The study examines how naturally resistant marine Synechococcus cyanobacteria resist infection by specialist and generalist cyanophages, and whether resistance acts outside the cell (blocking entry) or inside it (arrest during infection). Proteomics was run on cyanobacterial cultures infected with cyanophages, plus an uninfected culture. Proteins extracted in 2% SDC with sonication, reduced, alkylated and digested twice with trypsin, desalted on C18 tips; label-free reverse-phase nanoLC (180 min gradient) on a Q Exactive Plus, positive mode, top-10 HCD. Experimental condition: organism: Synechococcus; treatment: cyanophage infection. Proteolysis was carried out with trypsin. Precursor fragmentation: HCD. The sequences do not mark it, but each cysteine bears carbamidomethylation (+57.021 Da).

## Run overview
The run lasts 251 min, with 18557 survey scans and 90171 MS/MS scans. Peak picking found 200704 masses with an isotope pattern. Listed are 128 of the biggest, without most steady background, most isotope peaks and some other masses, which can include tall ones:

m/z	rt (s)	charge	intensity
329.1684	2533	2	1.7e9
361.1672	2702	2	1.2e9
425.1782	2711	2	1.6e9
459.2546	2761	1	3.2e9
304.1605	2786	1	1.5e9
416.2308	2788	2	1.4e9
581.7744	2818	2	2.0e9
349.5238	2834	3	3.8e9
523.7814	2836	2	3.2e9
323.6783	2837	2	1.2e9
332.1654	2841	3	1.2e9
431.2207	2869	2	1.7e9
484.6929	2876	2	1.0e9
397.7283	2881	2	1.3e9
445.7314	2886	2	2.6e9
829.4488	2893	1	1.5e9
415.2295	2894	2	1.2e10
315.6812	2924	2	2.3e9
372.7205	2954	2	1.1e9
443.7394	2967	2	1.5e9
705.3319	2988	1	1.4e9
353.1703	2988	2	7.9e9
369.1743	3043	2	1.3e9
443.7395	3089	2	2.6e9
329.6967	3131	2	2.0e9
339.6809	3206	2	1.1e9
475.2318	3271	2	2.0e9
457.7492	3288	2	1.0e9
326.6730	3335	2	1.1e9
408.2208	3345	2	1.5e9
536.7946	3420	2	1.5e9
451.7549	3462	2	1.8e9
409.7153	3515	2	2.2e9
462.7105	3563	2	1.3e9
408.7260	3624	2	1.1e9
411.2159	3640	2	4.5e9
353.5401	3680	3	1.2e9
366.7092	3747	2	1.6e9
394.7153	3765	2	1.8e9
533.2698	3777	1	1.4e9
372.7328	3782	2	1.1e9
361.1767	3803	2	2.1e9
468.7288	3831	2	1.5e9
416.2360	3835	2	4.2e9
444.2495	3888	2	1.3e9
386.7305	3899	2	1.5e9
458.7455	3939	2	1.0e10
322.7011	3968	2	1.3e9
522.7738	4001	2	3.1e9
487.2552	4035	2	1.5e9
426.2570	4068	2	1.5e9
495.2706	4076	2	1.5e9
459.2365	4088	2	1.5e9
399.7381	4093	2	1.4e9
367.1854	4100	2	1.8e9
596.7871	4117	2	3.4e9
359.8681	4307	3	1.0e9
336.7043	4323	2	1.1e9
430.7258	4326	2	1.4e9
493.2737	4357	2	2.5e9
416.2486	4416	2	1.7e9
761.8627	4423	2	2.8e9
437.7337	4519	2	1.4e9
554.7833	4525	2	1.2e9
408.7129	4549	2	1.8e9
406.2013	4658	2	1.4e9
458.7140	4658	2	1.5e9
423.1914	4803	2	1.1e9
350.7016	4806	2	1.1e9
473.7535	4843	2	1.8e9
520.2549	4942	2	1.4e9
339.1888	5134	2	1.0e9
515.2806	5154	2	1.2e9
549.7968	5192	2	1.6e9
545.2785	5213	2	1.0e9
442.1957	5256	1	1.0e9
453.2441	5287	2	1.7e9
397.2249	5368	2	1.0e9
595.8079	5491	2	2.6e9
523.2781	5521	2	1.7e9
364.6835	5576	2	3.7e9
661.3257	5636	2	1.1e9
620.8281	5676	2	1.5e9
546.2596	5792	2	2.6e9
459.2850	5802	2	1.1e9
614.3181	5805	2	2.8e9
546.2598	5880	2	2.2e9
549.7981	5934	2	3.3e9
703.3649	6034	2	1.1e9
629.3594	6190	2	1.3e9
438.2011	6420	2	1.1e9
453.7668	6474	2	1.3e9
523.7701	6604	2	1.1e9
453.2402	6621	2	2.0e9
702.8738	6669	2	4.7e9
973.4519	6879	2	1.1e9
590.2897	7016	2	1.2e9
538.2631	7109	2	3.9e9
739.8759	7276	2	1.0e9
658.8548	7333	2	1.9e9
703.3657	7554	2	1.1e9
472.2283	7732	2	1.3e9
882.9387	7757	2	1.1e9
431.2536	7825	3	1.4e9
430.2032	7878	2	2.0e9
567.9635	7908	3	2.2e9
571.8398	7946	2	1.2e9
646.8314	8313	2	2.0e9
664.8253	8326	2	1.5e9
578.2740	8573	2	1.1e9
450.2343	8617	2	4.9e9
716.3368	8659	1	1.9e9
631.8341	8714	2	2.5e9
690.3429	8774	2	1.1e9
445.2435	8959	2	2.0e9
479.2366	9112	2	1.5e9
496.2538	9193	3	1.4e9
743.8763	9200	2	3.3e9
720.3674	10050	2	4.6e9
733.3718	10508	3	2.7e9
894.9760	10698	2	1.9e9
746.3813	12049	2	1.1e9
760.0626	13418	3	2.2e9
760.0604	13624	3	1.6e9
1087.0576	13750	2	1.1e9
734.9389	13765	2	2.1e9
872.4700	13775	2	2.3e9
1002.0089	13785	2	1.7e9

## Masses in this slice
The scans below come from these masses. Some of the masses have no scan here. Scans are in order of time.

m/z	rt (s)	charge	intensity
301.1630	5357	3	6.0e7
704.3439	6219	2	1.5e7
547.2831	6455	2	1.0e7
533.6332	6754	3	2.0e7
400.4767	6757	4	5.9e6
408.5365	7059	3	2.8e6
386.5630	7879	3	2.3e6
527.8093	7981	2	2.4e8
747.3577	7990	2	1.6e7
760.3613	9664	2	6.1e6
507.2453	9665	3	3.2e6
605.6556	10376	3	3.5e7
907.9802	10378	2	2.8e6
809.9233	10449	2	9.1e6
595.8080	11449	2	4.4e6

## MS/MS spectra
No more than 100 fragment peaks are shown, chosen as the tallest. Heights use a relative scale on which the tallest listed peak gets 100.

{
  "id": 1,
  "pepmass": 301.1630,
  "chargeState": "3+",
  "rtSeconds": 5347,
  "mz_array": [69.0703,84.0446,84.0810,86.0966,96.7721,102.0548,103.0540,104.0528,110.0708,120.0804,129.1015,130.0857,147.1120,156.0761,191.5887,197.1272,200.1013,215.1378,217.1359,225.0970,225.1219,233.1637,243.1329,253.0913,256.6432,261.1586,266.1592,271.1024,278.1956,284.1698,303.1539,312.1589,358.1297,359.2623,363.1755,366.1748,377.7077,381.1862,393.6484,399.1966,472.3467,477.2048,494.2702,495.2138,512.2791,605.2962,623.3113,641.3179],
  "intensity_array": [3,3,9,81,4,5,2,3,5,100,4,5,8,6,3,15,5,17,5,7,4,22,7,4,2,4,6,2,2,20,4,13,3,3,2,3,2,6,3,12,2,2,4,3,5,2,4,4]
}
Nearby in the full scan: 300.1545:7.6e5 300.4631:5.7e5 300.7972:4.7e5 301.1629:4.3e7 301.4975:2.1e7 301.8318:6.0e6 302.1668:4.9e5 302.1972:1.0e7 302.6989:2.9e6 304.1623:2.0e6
Matches:
* IEFIHDK (0.70)
* IEFIDHK (0.20)
* anything else (0.10)
The order of two neighbouring residues is in doubt.
Peak identities (first sequence): {"imm(F)": 120.0804, "imm(L/I)": 86.0966, "int. FI-CO": 233.1637, "a2": 215.1378, "y3": 399.1966, "imm(K-NH3)": 84.0810, "y1": 147.1120, "int. HD-CO": 225.0970, "b2": 243.1329, "y3-H2O": 381.1862, "y3++": 200.1013, "imm(E)": 102.0548, "imm(H)": 110.0708, "y1-NH3": 130.0857, "y4": 512.2791, "int. FI": 261.1586, "y4-H2O": 494.2702, "int. HD": 253.0913, "y1-H2O": 129.1015, "b2-H2O": 225.1219, "int. IHD": 366.1748, "imm(E-H2O)": 84.0446, "y3-NH3++": 191.5887, "y4++": 256.6432}

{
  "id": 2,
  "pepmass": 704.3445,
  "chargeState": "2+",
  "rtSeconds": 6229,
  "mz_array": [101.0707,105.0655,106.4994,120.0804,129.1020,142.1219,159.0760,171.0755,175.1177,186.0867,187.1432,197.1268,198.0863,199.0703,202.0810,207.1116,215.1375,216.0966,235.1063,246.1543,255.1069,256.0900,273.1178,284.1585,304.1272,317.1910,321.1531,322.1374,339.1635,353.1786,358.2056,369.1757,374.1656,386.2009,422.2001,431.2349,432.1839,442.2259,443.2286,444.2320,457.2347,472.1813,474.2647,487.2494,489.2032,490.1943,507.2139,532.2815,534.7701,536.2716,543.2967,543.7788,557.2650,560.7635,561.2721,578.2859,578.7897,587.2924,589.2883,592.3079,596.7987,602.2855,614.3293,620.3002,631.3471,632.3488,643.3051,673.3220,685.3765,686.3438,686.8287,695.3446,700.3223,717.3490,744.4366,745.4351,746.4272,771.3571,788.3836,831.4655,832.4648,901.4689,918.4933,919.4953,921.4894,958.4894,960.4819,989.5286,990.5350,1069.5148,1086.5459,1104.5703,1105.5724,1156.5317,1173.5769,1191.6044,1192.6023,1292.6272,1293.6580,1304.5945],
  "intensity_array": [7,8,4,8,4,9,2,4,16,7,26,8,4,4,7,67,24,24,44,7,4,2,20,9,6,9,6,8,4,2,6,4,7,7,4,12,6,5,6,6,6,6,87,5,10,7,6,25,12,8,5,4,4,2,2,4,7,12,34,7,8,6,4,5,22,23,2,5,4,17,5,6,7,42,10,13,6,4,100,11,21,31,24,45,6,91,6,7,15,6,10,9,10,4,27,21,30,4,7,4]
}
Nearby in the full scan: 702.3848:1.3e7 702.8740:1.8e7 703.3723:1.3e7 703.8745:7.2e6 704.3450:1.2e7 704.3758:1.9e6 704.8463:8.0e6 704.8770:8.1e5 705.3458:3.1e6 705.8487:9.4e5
Matches:
* SFSQGLAQDPTTR (0.99)
Peak identities: {"y7": 788.3836, "y9": 958.4894, "y4": 474.2647, "a2": 207.1116, "b2": 235.1063, "y6": 717.3490, "y5": 589.2883, "y8": 901.4689, "y11": 1173.5769, "int. SQ": 216.0966, "int. SQG": 273.1178, "y1": 175.1177, "y10-H2O++": 534.7701, "y11++": 587.2924, "y10": 1086.5459, "b5-H2O": 489.2032, "imm(F)": 120.0804, "b3": 322.1374, "imm(Q)": 101.0707, "int. QG": 186.0867, "b5-NH3": 490.1943, "int. SQGL": 386.2009, "a6": 592.3079, "y6-NH3": 700.3223, "b5": 507.2139, "b3-H2O": 304.1272, "y10-NH3": 1069.5148, "b6-H2O": 602.2855, "b4-H2O": 432.1839, "y4-NH3": 457.2347, "b7-H2O": 673.3220, "b6": 620.3002, "y11-H2O++": 578.2859, "int. SQG-H2O": 255.1069, "y7-NH3": 771.3571, "y10++": 543.7788, "int. SQ-H2O": 198.0863}

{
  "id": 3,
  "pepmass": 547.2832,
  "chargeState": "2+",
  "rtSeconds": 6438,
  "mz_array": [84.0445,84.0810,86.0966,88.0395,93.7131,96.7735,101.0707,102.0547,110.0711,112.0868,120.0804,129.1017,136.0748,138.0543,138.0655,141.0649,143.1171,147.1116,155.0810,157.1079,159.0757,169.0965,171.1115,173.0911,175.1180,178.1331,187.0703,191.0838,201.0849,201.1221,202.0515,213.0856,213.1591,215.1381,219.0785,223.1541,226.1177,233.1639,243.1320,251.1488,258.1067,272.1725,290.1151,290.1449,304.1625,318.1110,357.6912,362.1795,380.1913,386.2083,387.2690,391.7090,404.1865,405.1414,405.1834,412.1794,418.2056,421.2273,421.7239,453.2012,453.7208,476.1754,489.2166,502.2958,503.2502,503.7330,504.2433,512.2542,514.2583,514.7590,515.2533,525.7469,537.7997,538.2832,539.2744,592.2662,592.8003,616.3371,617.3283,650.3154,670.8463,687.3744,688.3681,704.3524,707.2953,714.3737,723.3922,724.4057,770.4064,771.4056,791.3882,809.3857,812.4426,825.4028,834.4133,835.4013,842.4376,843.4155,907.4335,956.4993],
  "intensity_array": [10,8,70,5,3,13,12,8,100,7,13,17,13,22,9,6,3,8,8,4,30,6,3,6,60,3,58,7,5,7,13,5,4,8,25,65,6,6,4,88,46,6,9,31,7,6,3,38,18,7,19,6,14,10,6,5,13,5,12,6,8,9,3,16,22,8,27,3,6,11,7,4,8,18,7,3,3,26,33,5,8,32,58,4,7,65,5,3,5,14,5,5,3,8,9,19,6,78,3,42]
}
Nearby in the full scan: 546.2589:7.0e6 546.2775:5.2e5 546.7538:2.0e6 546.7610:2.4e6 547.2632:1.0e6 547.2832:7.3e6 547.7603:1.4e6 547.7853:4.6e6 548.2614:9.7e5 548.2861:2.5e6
Matches:
* HLEPDDLVR (0.99)
Peak identities: {"imm(H)": 110.0711, "b2": 251.1488, "y7": 843.4155, "imm(L/I)": 86.0966, "a2": 223.1541, "y6": 714.3737, "y1": 175.1180, "y8": 956.4993, "b3-H2O": 362.1795, "y3": 387.2690, "b3": 380.1913, "y4": 502.2958, "imm(E-H2O)": 84.0445, "y7-H2O": 825.4028, "imm(E)": 102.0547, "int. LE-CO": 215.1381, "imm(R-NH3)": 112.0868, "b6": 707.2953, "int. PD": 213.0856, "imm(D)": 88.0395, "y1-H2O": 157.1079, "int. LE": 243.1320, "int. LV": 213.1591, "y6++": 357.6912, "b5": 592.2662}

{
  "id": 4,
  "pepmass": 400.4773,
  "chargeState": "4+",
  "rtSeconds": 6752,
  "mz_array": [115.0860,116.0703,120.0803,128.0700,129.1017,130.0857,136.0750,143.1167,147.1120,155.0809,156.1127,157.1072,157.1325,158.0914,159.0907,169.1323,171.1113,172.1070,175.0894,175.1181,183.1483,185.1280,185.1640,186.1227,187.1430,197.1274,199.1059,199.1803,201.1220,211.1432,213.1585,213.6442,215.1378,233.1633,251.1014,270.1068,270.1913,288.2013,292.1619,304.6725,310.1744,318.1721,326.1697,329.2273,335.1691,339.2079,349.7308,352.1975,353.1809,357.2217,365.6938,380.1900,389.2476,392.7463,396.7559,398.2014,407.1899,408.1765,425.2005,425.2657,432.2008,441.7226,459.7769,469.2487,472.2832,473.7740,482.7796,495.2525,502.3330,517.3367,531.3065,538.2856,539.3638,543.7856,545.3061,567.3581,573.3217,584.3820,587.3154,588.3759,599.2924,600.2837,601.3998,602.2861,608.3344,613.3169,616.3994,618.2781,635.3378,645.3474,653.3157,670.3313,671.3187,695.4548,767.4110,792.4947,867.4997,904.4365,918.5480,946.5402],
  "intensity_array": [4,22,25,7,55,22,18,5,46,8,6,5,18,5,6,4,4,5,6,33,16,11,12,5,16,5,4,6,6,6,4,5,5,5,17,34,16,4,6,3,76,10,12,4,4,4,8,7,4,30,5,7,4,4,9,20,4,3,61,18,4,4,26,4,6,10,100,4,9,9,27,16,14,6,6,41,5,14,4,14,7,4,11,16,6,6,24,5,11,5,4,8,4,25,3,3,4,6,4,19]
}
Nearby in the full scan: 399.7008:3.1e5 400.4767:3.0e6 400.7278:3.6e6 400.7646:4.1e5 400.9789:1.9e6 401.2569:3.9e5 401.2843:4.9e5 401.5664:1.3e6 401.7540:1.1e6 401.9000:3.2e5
Matches:
* RLSPIKPGDPIDYK (0.99)
Peak identities: {"b9++": 482.7796, "y2": 310.1744, "y3": 425.2005, "y1-H2O": 129.1017, "y1": 147.1120, "b5": 567.3581, "int. PGD": 270.1068, "b3": 357.2217, "b10++": 531.3065, "b6": 695.4548, "y1-NH3": 130.0857, "int. KPGD": 398.2014, "b9-H2O": 946.5402, "imm(Y)": 136.0750, "b8++": 425.2657, "y4": 538.2856, "b2": 270.1913, "int. PI-CO": 183.1483, "a5": 539.3638, "int. DPI": 326.1697, "y5": 635.3378, "y5++": 318.1721, "b9-H2O++": 473.7740, "b7++": 396.7559, "int. PG": 155.0809, "int. LS": 201.1220, "y8": 904.4365, "int. PIKPGD": 608.3344, "y2-H2O": 292.1619, "int. PI": 211.1432, "b3-H2O": 339.2079, "a3": 329.2273, "y3-H2O": 407.1899, "y3-NH3": 408.1765}

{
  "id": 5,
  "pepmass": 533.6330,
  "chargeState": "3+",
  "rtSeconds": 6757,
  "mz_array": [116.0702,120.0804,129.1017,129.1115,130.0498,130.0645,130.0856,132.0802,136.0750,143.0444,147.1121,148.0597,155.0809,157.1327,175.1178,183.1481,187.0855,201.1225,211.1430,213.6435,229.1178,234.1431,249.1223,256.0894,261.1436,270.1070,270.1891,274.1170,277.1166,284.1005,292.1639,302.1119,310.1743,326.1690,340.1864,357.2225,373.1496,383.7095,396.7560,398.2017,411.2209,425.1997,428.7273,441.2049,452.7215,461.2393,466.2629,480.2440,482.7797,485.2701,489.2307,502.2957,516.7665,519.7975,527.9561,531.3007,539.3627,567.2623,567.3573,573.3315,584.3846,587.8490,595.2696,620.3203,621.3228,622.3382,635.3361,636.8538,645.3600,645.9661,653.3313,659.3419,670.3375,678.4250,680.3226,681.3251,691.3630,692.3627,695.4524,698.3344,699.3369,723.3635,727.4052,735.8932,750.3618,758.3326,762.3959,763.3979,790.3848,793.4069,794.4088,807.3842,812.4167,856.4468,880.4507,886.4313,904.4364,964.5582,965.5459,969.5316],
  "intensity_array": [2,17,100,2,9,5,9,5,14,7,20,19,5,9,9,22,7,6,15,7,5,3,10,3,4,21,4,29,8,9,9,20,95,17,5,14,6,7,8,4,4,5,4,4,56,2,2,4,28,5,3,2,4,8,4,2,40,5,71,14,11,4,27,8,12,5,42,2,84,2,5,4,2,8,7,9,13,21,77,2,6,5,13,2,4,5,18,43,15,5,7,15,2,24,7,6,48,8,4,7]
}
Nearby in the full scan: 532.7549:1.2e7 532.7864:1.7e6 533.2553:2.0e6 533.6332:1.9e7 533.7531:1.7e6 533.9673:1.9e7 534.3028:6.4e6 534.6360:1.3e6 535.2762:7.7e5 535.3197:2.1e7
The same neutral mass as scan 4, in a different charge state and at about the same time. Recurring here: that scan's b7++, b9++, b10++, y1, y2, y3, y5 and y8.
Matches:
* RLSPIKPGDPIDYK (0.99)
Peak identities: {"y1-H2O": 129.1017, "y2": 310.1743, "b12++": 645.3600, "b6": 695.4524, "b5": 567.3573, "y8++": 452.7215, "y8": 904.4364, "y5": 635.3361, "a5": 539.3627, "b9++": 482.7797, "int. PGDPID": 595.2696, "int. PI-CO": 183.1481, "int. PGD": 270.1070, "y1": 147.1121, "int. DPI": 326.1690, "y7": 807.3842, "int. PI": 211.1430, "imm(Y)": 136.0750, "b3": 357.2225, "y2-H2O": 292.1639, "y1-NH3": 130.0856, "b7++": 396.7560, "b9": 964.5582, "b6-NH3": 678.4250, "int. LS": 201.1225, "y8-H2O": 886.4313, "int. ID": 229.1178, "y3": 425.1997, "int. PG": 155.0809, "parent-NH3+++": 527.9561, "b2": 270.1891, "int. KPGD": 398.2017, "int. PGDPI": 480.2440, "b11++": 587.8490, "y6": 750.3618, "y9++": 516.7665, "int. PIDY": 489.2307, "a1": 129.1115, "b10++": 531.3007, "b12-NH3++": 636.8538}

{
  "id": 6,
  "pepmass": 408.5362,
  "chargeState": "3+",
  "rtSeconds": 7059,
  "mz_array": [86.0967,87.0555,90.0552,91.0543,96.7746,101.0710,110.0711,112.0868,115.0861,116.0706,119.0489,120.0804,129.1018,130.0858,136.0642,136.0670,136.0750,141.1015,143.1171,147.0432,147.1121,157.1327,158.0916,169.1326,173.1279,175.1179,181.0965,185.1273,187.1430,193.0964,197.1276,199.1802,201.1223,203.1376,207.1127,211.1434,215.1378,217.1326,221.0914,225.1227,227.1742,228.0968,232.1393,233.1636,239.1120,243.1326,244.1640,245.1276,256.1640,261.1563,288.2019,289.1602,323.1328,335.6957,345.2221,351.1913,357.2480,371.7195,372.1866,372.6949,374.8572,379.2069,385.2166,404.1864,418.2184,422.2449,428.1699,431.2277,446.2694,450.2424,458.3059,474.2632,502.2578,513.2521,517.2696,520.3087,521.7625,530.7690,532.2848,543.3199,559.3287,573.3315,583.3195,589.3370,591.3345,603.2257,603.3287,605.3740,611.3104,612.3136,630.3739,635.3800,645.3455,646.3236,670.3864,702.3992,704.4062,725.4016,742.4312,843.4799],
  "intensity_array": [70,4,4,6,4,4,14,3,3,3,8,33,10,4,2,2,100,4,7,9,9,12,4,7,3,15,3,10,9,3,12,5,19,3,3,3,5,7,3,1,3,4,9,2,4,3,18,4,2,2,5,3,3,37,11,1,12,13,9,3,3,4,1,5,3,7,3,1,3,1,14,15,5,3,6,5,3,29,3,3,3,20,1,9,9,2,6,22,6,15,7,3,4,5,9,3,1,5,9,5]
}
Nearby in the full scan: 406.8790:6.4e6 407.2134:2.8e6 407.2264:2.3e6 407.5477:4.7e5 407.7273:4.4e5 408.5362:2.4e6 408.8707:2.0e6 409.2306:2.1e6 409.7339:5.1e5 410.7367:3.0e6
Matches:
* YGCTHFIIGR (0.99)
Peak identities: {"imm(Y)": 136.0750, "imm(L/I)": 86.0967, "imm(F)": 120.0804, "y9++": 530.7690, "y5": 605.3740, "y1": 175.1179, "imm(H)": 110.0711, "y4": 458.3059, "y6++": 371.7195, "y3": 345.2221, "y2": 232.1393, "y6": 742.4312, "y7++": 422.2449, "int. II-CO": 199.1802, "y7": 843.4799, "y6-NH3": 725.4016, "y8++": 502.2578, "y1-NH3": 158.0916, "int. TH": 239.1120, "a2": 193.0964, "int. II": 227.1742, "imm(R-NH3)": 112.0868, "b2": 221.0914, "y9-H2O++": 521.7625, "int. FI-CO": 233.1636, "int. FI": 261.1563}

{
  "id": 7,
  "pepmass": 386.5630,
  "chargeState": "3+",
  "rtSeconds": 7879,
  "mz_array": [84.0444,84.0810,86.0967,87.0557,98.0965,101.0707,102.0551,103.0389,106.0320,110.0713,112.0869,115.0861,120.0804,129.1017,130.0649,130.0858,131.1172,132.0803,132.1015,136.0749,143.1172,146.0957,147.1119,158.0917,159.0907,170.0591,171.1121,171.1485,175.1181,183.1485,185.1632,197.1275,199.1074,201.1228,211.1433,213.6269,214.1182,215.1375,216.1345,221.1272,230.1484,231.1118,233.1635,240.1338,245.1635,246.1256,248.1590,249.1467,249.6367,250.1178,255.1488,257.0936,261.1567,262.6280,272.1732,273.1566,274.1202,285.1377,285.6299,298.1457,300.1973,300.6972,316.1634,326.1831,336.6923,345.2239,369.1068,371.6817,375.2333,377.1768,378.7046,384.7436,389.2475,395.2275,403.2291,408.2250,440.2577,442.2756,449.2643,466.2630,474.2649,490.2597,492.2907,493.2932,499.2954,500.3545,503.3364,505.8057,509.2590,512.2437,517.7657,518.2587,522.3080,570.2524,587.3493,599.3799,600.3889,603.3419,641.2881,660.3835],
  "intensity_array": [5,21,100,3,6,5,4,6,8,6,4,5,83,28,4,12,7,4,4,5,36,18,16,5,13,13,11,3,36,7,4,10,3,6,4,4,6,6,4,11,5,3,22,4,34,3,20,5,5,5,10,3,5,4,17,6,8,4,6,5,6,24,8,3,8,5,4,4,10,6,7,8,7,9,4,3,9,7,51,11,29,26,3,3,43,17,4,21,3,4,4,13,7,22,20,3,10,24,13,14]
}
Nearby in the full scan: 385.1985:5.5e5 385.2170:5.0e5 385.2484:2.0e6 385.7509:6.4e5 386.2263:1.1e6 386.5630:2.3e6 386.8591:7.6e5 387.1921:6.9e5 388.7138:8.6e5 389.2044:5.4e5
Matches: no reliable match

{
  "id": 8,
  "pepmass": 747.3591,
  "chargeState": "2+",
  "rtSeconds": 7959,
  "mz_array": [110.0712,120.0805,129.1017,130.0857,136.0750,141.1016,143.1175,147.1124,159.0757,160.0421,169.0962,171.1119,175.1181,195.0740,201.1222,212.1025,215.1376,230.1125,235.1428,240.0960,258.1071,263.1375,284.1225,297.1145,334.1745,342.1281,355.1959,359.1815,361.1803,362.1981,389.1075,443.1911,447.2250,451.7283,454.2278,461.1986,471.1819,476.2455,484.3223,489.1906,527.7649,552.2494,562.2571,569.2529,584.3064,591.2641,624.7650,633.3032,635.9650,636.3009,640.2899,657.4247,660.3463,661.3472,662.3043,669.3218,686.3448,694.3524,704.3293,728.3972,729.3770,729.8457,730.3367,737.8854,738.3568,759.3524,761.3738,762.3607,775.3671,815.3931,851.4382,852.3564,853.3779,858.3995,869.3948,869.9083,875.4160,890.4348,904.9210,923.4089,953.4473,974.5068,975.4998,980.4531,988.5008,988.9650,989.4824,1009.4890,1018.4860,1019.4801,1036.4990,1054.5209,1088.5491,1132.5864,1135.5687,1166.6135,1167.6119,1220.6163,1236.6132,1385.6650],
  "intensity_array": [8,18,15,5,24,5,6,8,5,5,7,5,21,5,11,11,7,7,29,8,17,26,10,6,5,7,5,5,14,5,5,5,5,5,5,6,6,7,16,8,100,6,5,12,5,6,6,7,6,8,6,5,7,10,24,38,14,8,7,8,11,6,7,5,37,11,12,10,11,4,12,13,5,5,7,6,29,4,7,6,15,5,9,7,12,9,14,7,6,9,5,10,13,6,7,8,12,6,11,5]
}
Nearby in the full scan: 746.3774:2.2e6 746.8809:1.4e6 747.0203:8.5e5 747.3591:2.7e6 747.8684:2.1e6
Matches:
* QETFLNVADNSGAK (0.99)
Peak identities: {"parent-H2O++": 738.3568, "y9": 875.4160, "y7": 662.3043, "imm(F)": 120.0805, "b2": 258.1071, "y1-H2O": 129.1017, "y10": 988.5008, "y8": 761.3738, "y2-NH3": 201.1222, "y12": 1236.6132, "y1": 147.1124, "b4-NH3": 489.1906, "b2-H2O": 240.0960, "b3-NH3": 342.1281, "a2": 230.1125, "y5": 476.2455, "y11": 1135.5687, "y6": 591.2641, "b9": 1018.4860, "y1-NH3": 130.0857, "y4": 362.1981, "y9-NH3": 858.3995, "b7-NH3": 815.3931}

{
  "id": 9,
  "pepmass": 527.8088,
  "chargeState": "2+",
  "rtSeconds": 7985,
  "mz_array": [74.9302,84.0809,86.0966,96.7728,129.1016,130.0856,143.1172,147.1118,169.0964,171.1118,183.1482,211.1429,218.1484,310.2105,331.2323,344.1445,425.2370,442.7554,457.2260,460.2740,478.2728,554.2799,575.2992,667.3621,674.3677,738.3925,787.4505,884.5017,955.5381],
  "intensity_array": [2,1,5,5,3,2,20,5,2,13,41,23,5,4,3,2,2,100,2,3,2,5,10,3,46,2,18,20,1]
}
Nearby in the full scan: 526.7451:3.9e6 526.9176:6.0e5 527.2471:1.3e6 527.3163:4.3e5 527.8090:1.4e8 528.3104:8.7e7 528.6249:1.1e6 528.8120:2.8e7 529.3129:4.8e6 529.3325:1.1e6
Matches:
* VAPIVDEIAK (0.99)
Peak identities: {"y8++": 442.7554, "y6": 674.3677, "int. PI-CO": 183.1482, "int. PI": 211.1429, "a2": 143.1172, "y8": 884.5017, "y7": 787.4505, "b2": 171.1118, "y5": 575.2992, "int. PIVDE": 554.2799, "y1": 147.1118, "imm(L/I)": 86.0966, "y2": 218.1484, "int. PIV": 310.2105, "y1-H2O": 129.1016, "y4": 460.2740, "y3": 331.2323, "int. PIVDEI": 667.3621, "int. PIVD": 425.2370, "y9++": 478.2728, "int. VDE": 344.1445, "y1-NH3": 130.0856, "int. IVDE": 457.2260, "int. AP": 169.0964, "y9": 955.5381, "imm(K-NH3)": 84.0809}

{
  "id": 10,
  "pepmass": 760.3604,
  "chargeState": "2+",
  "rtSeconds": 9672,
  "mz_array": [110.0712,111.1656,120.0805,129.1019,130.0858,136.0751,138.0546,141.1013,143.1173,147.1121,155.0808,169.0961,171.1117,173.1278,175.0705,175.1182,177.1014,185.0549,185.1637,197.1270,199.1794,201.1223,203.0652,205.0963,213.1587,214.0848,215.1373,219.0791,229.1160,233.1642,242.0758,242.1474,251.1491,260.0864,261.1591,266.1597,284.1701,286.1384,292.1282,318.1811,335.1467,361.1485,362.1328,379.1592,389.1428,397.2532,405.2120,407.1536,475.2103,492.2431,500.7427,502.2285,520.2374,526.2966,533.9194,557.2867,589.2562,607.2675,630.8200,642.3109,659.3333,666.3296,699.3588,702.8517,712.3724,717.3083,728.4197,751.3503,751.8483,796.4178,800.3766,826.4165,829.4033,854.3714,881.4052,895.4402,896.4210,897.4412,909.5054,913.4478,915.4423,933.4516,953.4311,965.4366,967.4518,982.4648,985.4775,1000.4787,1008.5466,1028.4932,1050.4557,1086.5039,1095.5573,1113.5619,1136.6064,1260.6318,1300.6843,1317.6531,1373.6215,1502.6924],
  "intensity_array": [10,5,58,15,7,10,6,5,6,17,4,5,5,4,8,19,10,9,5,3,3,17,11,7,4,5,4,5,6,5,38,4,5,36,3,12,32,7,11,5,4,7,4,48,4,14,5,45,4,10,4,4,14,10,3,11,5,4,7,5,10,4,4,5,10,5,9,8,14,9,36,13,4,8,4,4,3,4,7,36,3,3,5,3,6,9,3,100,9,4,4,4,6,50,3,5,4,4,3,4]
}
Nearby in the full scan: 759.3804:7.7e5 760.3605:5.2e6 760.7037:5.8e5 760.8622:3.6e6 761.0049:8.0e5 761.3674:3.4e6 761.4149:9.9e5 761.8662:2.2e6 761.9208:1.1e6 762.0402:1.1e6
Matches:
* DSGFLSSNWEIHK (0.99)
Peak identities: {"y8": 1000.4787, "imm(F)": 120.0805, "y9": 1113.5619, "a4": 379.1592, "b4": 407.1536, "b3-H2O": 242.0758, "b3": 260.0864, "y7": 913.4478, "y2": 284.1701, "y1": 147.1121, "int. LS": 201.1223, "y1-H2O": 129.1019, "y3": 397.2532, "parent-NH3++": 751.8483, "b5": 520.2374, "y6": 826.4165, "y2-H2O": 266.1597, "int. SGF": 292.1282, "b2": 203.0652, "y9++": 557.2867, "y5": 712.3724, "y4": 526.2966, "int. GF-CO": 177.1014, "y11++": 659.3333, "imm(H)": 110.0712, "a5": 492.2431, "y8-H2O": 982.4648, "b2-H2O": 185.0549, "a2": 175.0705, "parent-H2O++": 751.3503, "y1-NH3": 130.0858, "y10++": 630.8200, "int. GF": 205.0963, "y9-H2O": 1095.5573, "int. FL-CO": 233.1642, "y10": 1260.6318, "int. IH": 251.1491, "b6-H2O": 589.2562, "int. SGFL": 405.2120, "int. GFL": 318.1811, "y12++": 702.8517, "y11": 1317.6531, "b4-H2O": 389.1428, "y8++": 500.7427, "b5-H2O": 502.2285, "y7-H2O": 895.4402, "int. LS-CO": 173.1278, "b6": 607.2675, "int. FL": 261.1591, "y7-NH3": 896.4210}

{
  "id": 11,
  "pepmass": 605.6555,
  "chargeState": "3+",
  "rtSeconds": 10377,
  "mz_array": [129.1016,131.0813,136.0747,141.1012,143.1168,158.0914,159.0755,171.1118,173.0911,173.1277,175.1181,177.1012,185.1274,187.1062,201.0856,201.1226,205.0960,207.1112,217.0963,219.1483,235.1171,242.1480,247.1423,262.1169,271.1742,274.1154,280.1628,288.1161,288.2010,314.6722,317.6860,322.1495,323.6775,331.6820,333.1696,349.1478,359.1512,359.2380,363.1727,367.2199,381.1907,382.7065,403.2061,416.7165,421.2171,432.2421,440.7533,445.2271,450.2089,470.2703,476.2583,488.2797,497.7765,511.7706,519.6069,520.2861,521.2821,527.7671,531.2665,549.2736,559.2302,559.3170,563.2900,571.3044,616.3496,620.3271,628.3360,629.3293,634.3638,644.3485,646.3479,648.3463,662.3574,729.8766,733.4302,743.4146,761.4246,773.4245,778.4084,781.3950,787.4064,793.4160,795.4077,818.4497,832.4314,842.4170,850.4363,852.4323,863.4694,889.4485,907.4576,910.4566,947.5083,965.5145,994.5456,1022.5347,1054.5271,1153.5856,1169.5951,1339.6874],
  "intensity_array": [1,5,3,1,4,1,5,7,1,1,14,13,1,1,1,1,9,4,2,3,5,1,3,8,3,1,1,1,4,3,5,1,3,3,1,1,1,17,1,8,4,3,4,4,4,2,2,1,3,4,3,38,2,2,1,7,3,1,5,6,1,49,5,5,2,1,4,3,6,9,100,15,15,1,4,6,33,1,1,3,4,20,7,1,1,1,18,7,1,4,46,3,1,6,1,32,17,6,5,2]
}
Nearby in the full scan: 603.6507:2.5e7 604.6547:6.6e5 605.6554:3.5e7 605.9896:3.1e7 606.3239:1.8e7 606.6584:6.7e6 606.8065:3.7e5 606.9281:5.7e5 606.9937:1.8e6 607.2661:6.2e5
Matches:
* IGAPHSVVFGGFSAEALR (0.99)
Peak identities: {"y6": 646.3479, "y5": 559.3170, "y9": 907.4576, "y4": 488.2797, "b8": 761.4246, "b11": 1022.5347, "y7": 793.4160, "y8": 850.4363, "y10": 1054.5271, "y3": 359.2380, "b7": 662.3574, "y1": 175.1181, "int. FG-CO": 177.1012, "int. FG": 205.0960, "b7-H2O": 644.3485, "int. FGG": 262.1169, "int. PHSVV": 520.2861, "b2": 171.1118, "b10": 965.5145, "a7": 634.3638, "y11": 1153.5856, "b8-H2O": 743.4146, "b6": 563.2900, "b12": 1169.5951, "int. SA": 159.0755, "int. SA-CO": 131.0813, "int. PH": 235.1171, "y2": 288.2010, "y15++": 787.4064, "a8": 733.4302, "y6-H2O": 628.3360, "y9-H2O": 889.4485, "int. PHSV": 421.2171, "a2": 143.1168, "y4-H2O": 470.2703, "y8-H2O++": 416.7165, "int. VF-CO": 219.1483, "y6++": 323.6775, "y2-NH3": 271.1742, "int. VF": 247.1423, "b7++": 331.6820, "b5": 476.2583, "y6-H2O++": 314.6722, "y13": 1339.6874, "b11++": 511.7706, "y1-NH3": 158.0914, "b3": 242.1480, "int. GGFS": 349.1478, "int. AL": 185.1274, "int. SAE": 288.1161, "int. PHS": 322.1495, "y9-H2O++": 445.2271, "y8-H2O": 832.4314, "int. SV": 187.1062, "y5++": 280.1628, "y14-H2O++": 729.8766, "int. SAEA": 359.1512, "int. AE": 201.0856, "b10-H2O": 947.5083, "int. GAPH": 363.1727, "int. AE-CO": 173.0911, "y10++": 527.7671, "a11": 994.5456}

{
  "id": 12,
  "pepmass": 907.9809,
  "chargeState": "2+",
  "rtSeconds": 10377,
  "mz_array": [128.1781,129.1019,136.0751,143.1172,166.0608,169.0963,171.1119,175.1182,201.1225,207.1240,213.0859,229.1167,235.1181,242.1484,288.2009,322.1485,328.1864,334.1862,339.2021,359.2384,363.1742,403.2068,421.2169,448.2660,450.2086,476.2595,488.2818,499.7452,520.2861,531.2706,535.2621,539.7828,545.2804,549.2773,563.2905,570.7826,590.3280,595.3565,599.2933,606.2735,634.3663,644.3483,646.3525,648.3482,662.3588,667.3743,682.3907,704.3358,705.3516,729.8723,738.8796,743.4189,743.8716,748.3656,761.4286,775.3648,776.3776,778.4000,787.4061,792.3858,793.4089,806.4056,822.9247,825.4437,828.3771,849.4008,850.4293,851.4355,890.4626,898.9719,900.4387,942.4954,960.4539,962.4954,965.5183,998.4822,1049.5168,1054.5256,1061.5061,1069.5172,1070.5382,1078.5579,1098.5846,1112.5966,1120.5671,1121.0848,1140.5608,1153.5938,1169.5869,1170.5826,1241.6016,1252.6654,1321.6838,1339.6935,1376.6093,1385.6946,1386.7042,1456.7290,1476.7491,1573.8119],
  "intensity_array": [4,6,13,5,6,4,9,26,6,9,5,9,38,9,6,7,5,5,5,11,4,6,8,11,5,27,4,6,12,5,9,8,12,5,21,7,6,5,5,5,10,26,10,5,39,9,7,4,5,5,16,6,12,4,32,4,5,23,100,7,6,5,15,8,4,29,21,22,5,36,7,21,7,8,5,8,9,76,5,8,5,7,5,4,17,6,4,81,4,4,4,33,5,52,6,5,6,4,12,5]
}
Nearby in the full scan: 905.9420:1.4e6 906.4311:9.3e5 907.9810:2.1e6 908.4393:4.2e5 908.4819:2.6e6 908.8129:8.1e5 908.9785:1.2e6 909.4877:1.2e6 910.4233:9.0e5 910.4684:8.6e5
Same neutral mass as scan 11, at another charge and at about the same time. Shared peaks include that scan's y4, y6, y7, y8, y10, y11, y13 and y15++.
Matches:
* IGAPHSVVFGGFSAEALR (0.99)
Peak identities: {"y15++": 787.4061, "y11": 1153.5938, "y10": 1054.5256, "y13": 1339.6935, "b7": 662.3588, "int. PH": 235.1181, "parent-H2O++": 898.9719, "y12": 1252.6654, "b8": 761.4286, "b5": 476.2595, "b7-H2O": 644.3483, "y1": 175.1182, "y15-H2O++": 778.4000, "y17++": 851.4355, "y8": 850.4293, "b6": 563.2905, "y14++": 738.8796, "y16++": 822.9247, "y14": 1476.7491, "int. PHSVV": 520.2861, "b6-H2O": 545.2804, "y3": 359.2384, "a5": 448.2660, "a7": 634.3663, "y6": 646.3525, "b2": 171.1119, "b3": 242.1484, "int. PH-CO": 207.1240, "int. PHSV": 421.2169, "int. PHS": 322.1485, "y7": 793.4089, "b8-H2O": 743.4189, "y2": 288.2009, "b4": 339.2021, "y15": 1573.8119, "y13-H2O": 1321.6838, "a2": 143.1172, "b10": 965.5183, "y14-H2O++": 729.8723, "int. AP": 169.0963, "y4": 488.2818, "int. GAPH": 363.1742}

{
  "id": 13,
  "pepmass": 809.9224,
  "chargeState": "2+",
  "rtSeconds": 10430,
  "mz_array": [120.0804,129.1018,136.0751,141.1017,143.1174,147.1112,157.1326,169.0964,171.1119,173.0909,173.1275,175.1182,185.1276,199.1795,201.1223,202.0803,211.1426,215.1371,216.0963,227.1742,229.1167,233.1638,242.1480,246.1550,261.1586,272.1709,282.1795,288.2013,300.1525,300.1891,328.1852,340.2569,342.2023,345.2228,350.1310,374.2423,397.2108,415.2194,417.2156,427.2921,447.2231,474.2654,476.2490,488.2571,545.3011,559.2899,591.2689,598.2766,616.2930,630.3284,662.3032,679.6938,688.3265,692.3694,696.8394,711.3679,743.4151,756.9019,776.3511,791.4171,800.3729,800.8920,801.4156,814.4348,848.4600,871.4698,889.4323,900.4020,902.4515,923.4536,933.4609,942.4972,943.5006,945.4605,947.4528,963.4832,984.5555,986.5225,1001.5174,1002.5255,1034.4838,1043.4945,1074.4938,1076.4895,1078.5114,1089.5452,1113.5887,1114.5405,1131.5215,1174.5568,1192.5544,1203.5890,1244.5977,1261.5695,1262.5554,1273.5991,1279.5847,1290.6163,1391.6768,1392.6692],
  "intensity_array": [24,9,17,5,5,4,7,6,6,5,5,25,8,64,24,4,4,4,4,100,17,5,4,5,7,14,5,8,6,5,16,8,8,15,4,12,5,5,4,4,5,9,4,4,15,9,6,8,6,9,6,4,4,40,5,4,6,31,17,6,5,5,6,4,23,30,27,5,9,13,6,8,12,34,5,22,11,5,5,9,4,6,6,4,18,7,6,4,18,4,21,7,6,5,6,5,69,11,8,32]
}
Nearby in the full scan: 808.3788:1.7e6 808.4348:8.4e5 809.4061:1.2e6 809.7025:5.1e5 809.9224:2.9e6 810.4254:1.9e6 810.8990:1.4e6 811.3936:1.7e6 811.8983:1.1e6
Matches:
* ILISNDDGVFAEGIR (0.99)
Peak identities: {"b2": 227.1742, "y12": 1279.5847, "a2": 199.1795, "y6": 692.3694, "y13": 1392.6692, "y1": 175.1182, "imm(F)": 120.0804, "int. IS": 201.1223, "y8": 848.4600, "y9": 963.4832, "y11": 1192.5544, "y10": 1078.5114, "y3": 345.2228, "y5": 545.3011, "y4": 474.2654, "b3": 340.2569, "y2": 288.2013, "y12-NH3": 1262.5554, "parent-NH3++": 801.4156, "int. GI": 171.1119, "int. EGI": 300.1525, "y13++": 696.8394, "int. VFAE": 447.2231, "int. IS-CO": 173.1275, "y12-H2O": 1261.5695, "int. GI-CO": 143.1174, "b4": 427.2921, "int. SN": 202.0803, "y13-NH3++": 688.3265}

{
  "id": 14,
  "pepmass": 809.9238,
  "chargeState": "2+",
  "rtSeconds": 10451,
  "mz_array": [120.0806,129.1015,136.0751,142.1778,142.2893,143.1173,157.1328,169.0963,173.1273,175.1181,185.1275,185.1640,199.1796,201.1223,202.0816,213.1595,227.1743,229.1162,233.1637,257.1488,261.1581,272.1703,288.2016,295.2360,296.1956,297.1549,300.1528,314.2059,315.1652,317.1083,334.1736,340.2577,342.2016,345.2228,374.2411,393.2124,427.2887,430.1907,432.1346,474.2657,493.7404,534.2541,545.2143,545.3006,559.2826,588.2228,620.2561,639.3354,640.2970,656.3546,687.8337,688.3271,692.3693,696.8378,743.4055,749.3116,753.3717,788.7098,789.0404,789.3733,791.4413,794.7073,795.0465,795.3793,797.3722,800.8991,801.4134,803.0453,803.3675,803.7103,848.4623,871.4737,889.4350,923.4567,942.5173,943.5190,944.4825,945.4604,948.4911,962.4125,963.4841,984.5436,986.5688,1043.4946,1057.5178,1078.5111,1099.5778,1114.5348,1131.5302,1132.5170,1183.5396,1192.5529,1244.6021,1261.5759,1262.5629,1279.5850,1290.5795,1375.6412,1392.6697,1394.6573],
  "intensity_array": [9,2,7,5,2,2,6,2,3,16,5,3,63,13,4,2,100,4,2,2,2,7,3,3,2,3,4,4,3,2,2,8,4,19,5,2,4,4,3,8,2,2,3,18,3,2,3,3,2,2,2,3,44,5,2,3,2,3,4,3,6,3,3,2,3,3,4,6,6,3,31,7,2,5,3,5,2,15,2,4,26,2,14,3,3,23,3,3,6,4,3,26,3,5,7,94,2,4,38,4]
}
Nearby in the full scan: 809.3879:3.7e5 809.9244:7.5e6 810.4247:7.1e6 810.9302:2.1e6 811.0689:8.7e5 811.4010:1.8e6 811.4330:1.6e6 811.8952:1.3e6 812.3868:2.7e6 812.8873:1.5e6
Same precursor as scan 13 and at about the same time. The peaks in common include that scan's y6, y8, y9, y10, y11, y12, y13 and y13++.
Matches:
* ILISNDDGVFAEGIR (0.99)
Peak identities: {"b2": 227.1743, "y12": 1279.5850, "a2": 199.1796, "y6": 692.3693, "y13": 1392.6697, "y8": 848.4623, "y11": 1192.5529, "y9": 963.4841, "y10": 1078.5111, "y3": 345.2228, "y5": 545.3006, "y1": 175.1181, "int. IS": 201.1223, "imm(F)": 120.0806, "y4": 474.2657, "b3": 340.2577, "y12-NH3": 1262.5629, "y7": 791.4413, "y13++": 696.8378, "y12-H2O": 1261.5759, "int. SN": 202.0816, "int. LIS": 314.2059, "int. ISND": 430.1907, "y13-NH3": 1375.6412, "b4": 427.2887, "int. EGI": 300.1528, "parent-NH3++": 801.4134, "b6-NH3": 639.3354, "int. IS-CO": 173.1273, "int. ISN-H2O": 297.1549, "b10-NH3": 1057.5178, "y13-NH3++": 688.3271, "y2": 288.2016, "int. ISN": 315.1652, "int. SNDD": 432.1346, "int. SND": 317.1083, "y13-H2O++": 687.8337, "b6": 656.3546, "y12++": 640.2970, "int. LIS-H2O": 296.1956}

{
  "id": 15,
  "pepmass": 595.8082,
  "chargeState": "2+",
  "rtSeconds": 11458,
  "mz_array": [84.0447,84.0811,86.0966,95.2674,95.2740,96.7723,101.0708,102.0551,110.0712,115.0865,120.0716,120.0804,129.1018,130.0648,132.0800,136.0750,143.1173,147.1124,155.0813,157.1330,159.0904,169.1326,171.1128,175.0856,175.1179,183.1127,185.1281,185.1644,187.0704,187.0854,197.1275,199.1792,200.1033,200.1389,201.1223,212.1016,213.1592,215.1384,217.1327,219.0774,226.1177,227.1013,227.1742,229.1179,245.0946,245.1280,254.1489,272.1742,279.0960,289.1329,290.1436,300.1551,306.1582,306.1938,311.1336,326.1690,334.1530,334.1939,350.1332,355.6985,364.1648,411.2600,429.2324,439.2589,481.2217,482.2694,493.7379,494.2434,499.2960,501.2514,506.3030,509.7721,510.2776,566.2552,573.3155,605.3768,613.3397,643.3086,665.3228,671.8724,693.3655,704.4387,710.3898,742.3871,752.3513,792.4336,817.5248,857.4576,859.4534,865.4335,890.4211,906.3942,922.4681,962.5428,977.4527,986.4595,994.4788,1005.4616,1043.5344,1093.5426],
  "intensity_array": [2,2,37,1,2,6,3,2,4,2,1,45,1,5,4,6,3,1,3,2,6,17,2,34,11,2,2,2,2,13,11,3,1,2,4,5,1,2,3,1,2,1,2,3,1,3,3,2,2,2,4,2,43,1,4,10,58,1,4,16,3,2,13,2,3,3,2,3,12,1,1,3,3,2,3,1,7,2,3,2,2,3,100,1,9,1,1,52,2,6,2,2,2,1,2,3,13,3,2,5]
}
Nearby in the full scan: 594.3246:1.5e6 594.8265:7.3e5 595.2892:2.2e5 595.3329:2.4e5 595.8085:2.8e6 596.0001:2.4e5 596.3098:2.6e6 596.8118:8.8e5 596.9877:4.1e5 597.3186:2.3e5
Matches:
* PVEISVFEDR (0.90)
Peak identities: {"imm(F)": 120.0804, "imm(L/I)": 86.0966, "a2": 169.1326, "y8": 994.4788, "int. VEIS": 429.2324, "b2": 197.1275, "y1": 175.1179, "b3": 326.1690, "y6": 752.3513, "y7": 865.4335, "y9": 1093.5426, "y2": 290.1436, "y5": 665.3228, "y4": 566.2552, "imm(E)": 102.0551, "imm(E-H2O)": 84.0447, "b4": 439.2589, "y8-NH3": 977.4527, "a4": 411.2600}

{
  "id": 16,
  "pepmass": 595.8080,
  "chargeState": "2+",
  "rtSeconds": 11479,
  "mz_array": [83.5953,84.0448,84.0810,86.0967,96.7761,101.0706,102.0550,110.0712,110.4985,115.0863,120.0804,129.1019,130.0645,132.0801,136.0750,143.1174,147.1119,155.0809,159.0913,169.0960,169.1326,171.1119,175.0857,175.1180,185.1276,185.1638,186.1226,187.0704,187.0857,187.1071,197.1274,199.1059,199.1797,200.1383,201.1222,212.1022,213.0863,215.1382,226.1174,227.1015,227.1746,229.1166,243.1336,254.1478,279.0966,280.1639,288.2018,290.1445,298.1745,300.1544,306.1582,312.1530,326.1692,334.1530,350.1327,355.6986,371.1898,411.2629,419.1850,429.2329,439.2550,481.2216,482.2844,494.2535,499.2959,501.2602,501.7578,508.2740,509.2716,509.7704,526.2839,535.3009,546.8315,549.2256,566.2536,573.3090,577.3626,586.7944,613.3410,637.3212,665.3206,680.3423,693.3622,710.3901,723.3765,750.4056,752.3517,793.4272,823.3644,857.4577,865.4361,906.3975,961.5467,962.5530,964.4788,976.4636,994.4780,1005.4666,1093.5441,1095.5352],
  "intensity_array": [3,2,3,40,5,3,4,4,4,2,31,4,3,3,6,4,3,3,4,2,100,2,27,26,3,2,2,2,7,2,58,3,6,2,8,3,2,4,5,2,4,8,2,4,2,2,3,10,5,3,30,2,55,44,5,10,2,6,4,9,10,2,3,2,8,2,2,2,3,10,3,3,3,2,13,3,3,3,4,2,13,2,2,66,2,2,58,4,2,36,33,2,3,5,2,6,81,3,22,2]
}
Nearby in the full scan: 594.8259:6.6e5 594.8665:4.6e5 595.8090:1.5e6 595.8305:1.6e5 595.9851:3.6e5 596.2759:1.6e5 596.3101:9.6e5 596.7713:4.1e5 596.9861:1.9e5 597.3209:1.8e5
Same precursor as scan 15 and at about the same time. Shared peaks include scan 15's y1, y2, y4, y5, y6, y7, y8 and y9.
Matches:
* PVEISVFEDR (0.99)
Peak identities: {"a2": 169.1326, "y8": 994.4780, "b2": 197.1274, "y6": 752.3517, "b3": 326.1692, "imm(L/I)": 86.0967, "y7": 865.4361, "imm(F)": 120.0804, "y1": 175.1180, "y9": 1093.5441, "y4": 566.2536, "y5": 665.3206, "b4": 439.2550, "y2": 290.1445, "int. VEIS": 429.2329, "int. VE": 229.1166, "int. IS": 201.1222, "y8-H2O": 976.4636, "a3": 298.1745, "int. EI-CO": 215.1382, "imm(E)": 102.0550, "y3": 419.1850, "b5": 526.2839, "parent-H2O++": 586.7944, "b5-H2O": 508.2740, "int. EI": 243.1336, "imm(E-H2O)": 84.0448, "y4-NH3": 549.2256, "int. SV-H2O": 169.0960, "int. SV": 187.1071}

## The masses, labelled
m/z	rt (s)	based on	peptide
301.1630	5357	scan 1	IEFIHDK (uncertain)
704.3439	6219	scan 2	SFSQGLAQDPTTR
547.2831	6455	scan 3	HLEPDDLVR
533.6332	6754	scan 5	RLSPIKPGDPIDYK
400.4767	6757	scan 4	RLSPIKPGDPIDYK
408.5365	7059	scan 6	YGCTHFIIGR
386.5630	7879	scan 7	no label
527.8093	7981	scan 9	VAPIVDEIAK
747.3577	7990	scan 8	QETFLNVADNSGAK
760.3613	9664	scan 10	DSGFLSSNWEIHK
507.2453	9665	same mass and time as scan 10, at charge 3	DSGFLSSNWEIHK
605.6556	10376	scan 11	IGAPHSVVFGGFSAEALR
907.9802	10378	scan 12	IGAPHSVVFGGFSAEALR
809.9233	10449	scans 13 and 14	ILISNDDGVFAEGIR
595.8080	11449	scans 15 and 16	PVEISVFEDR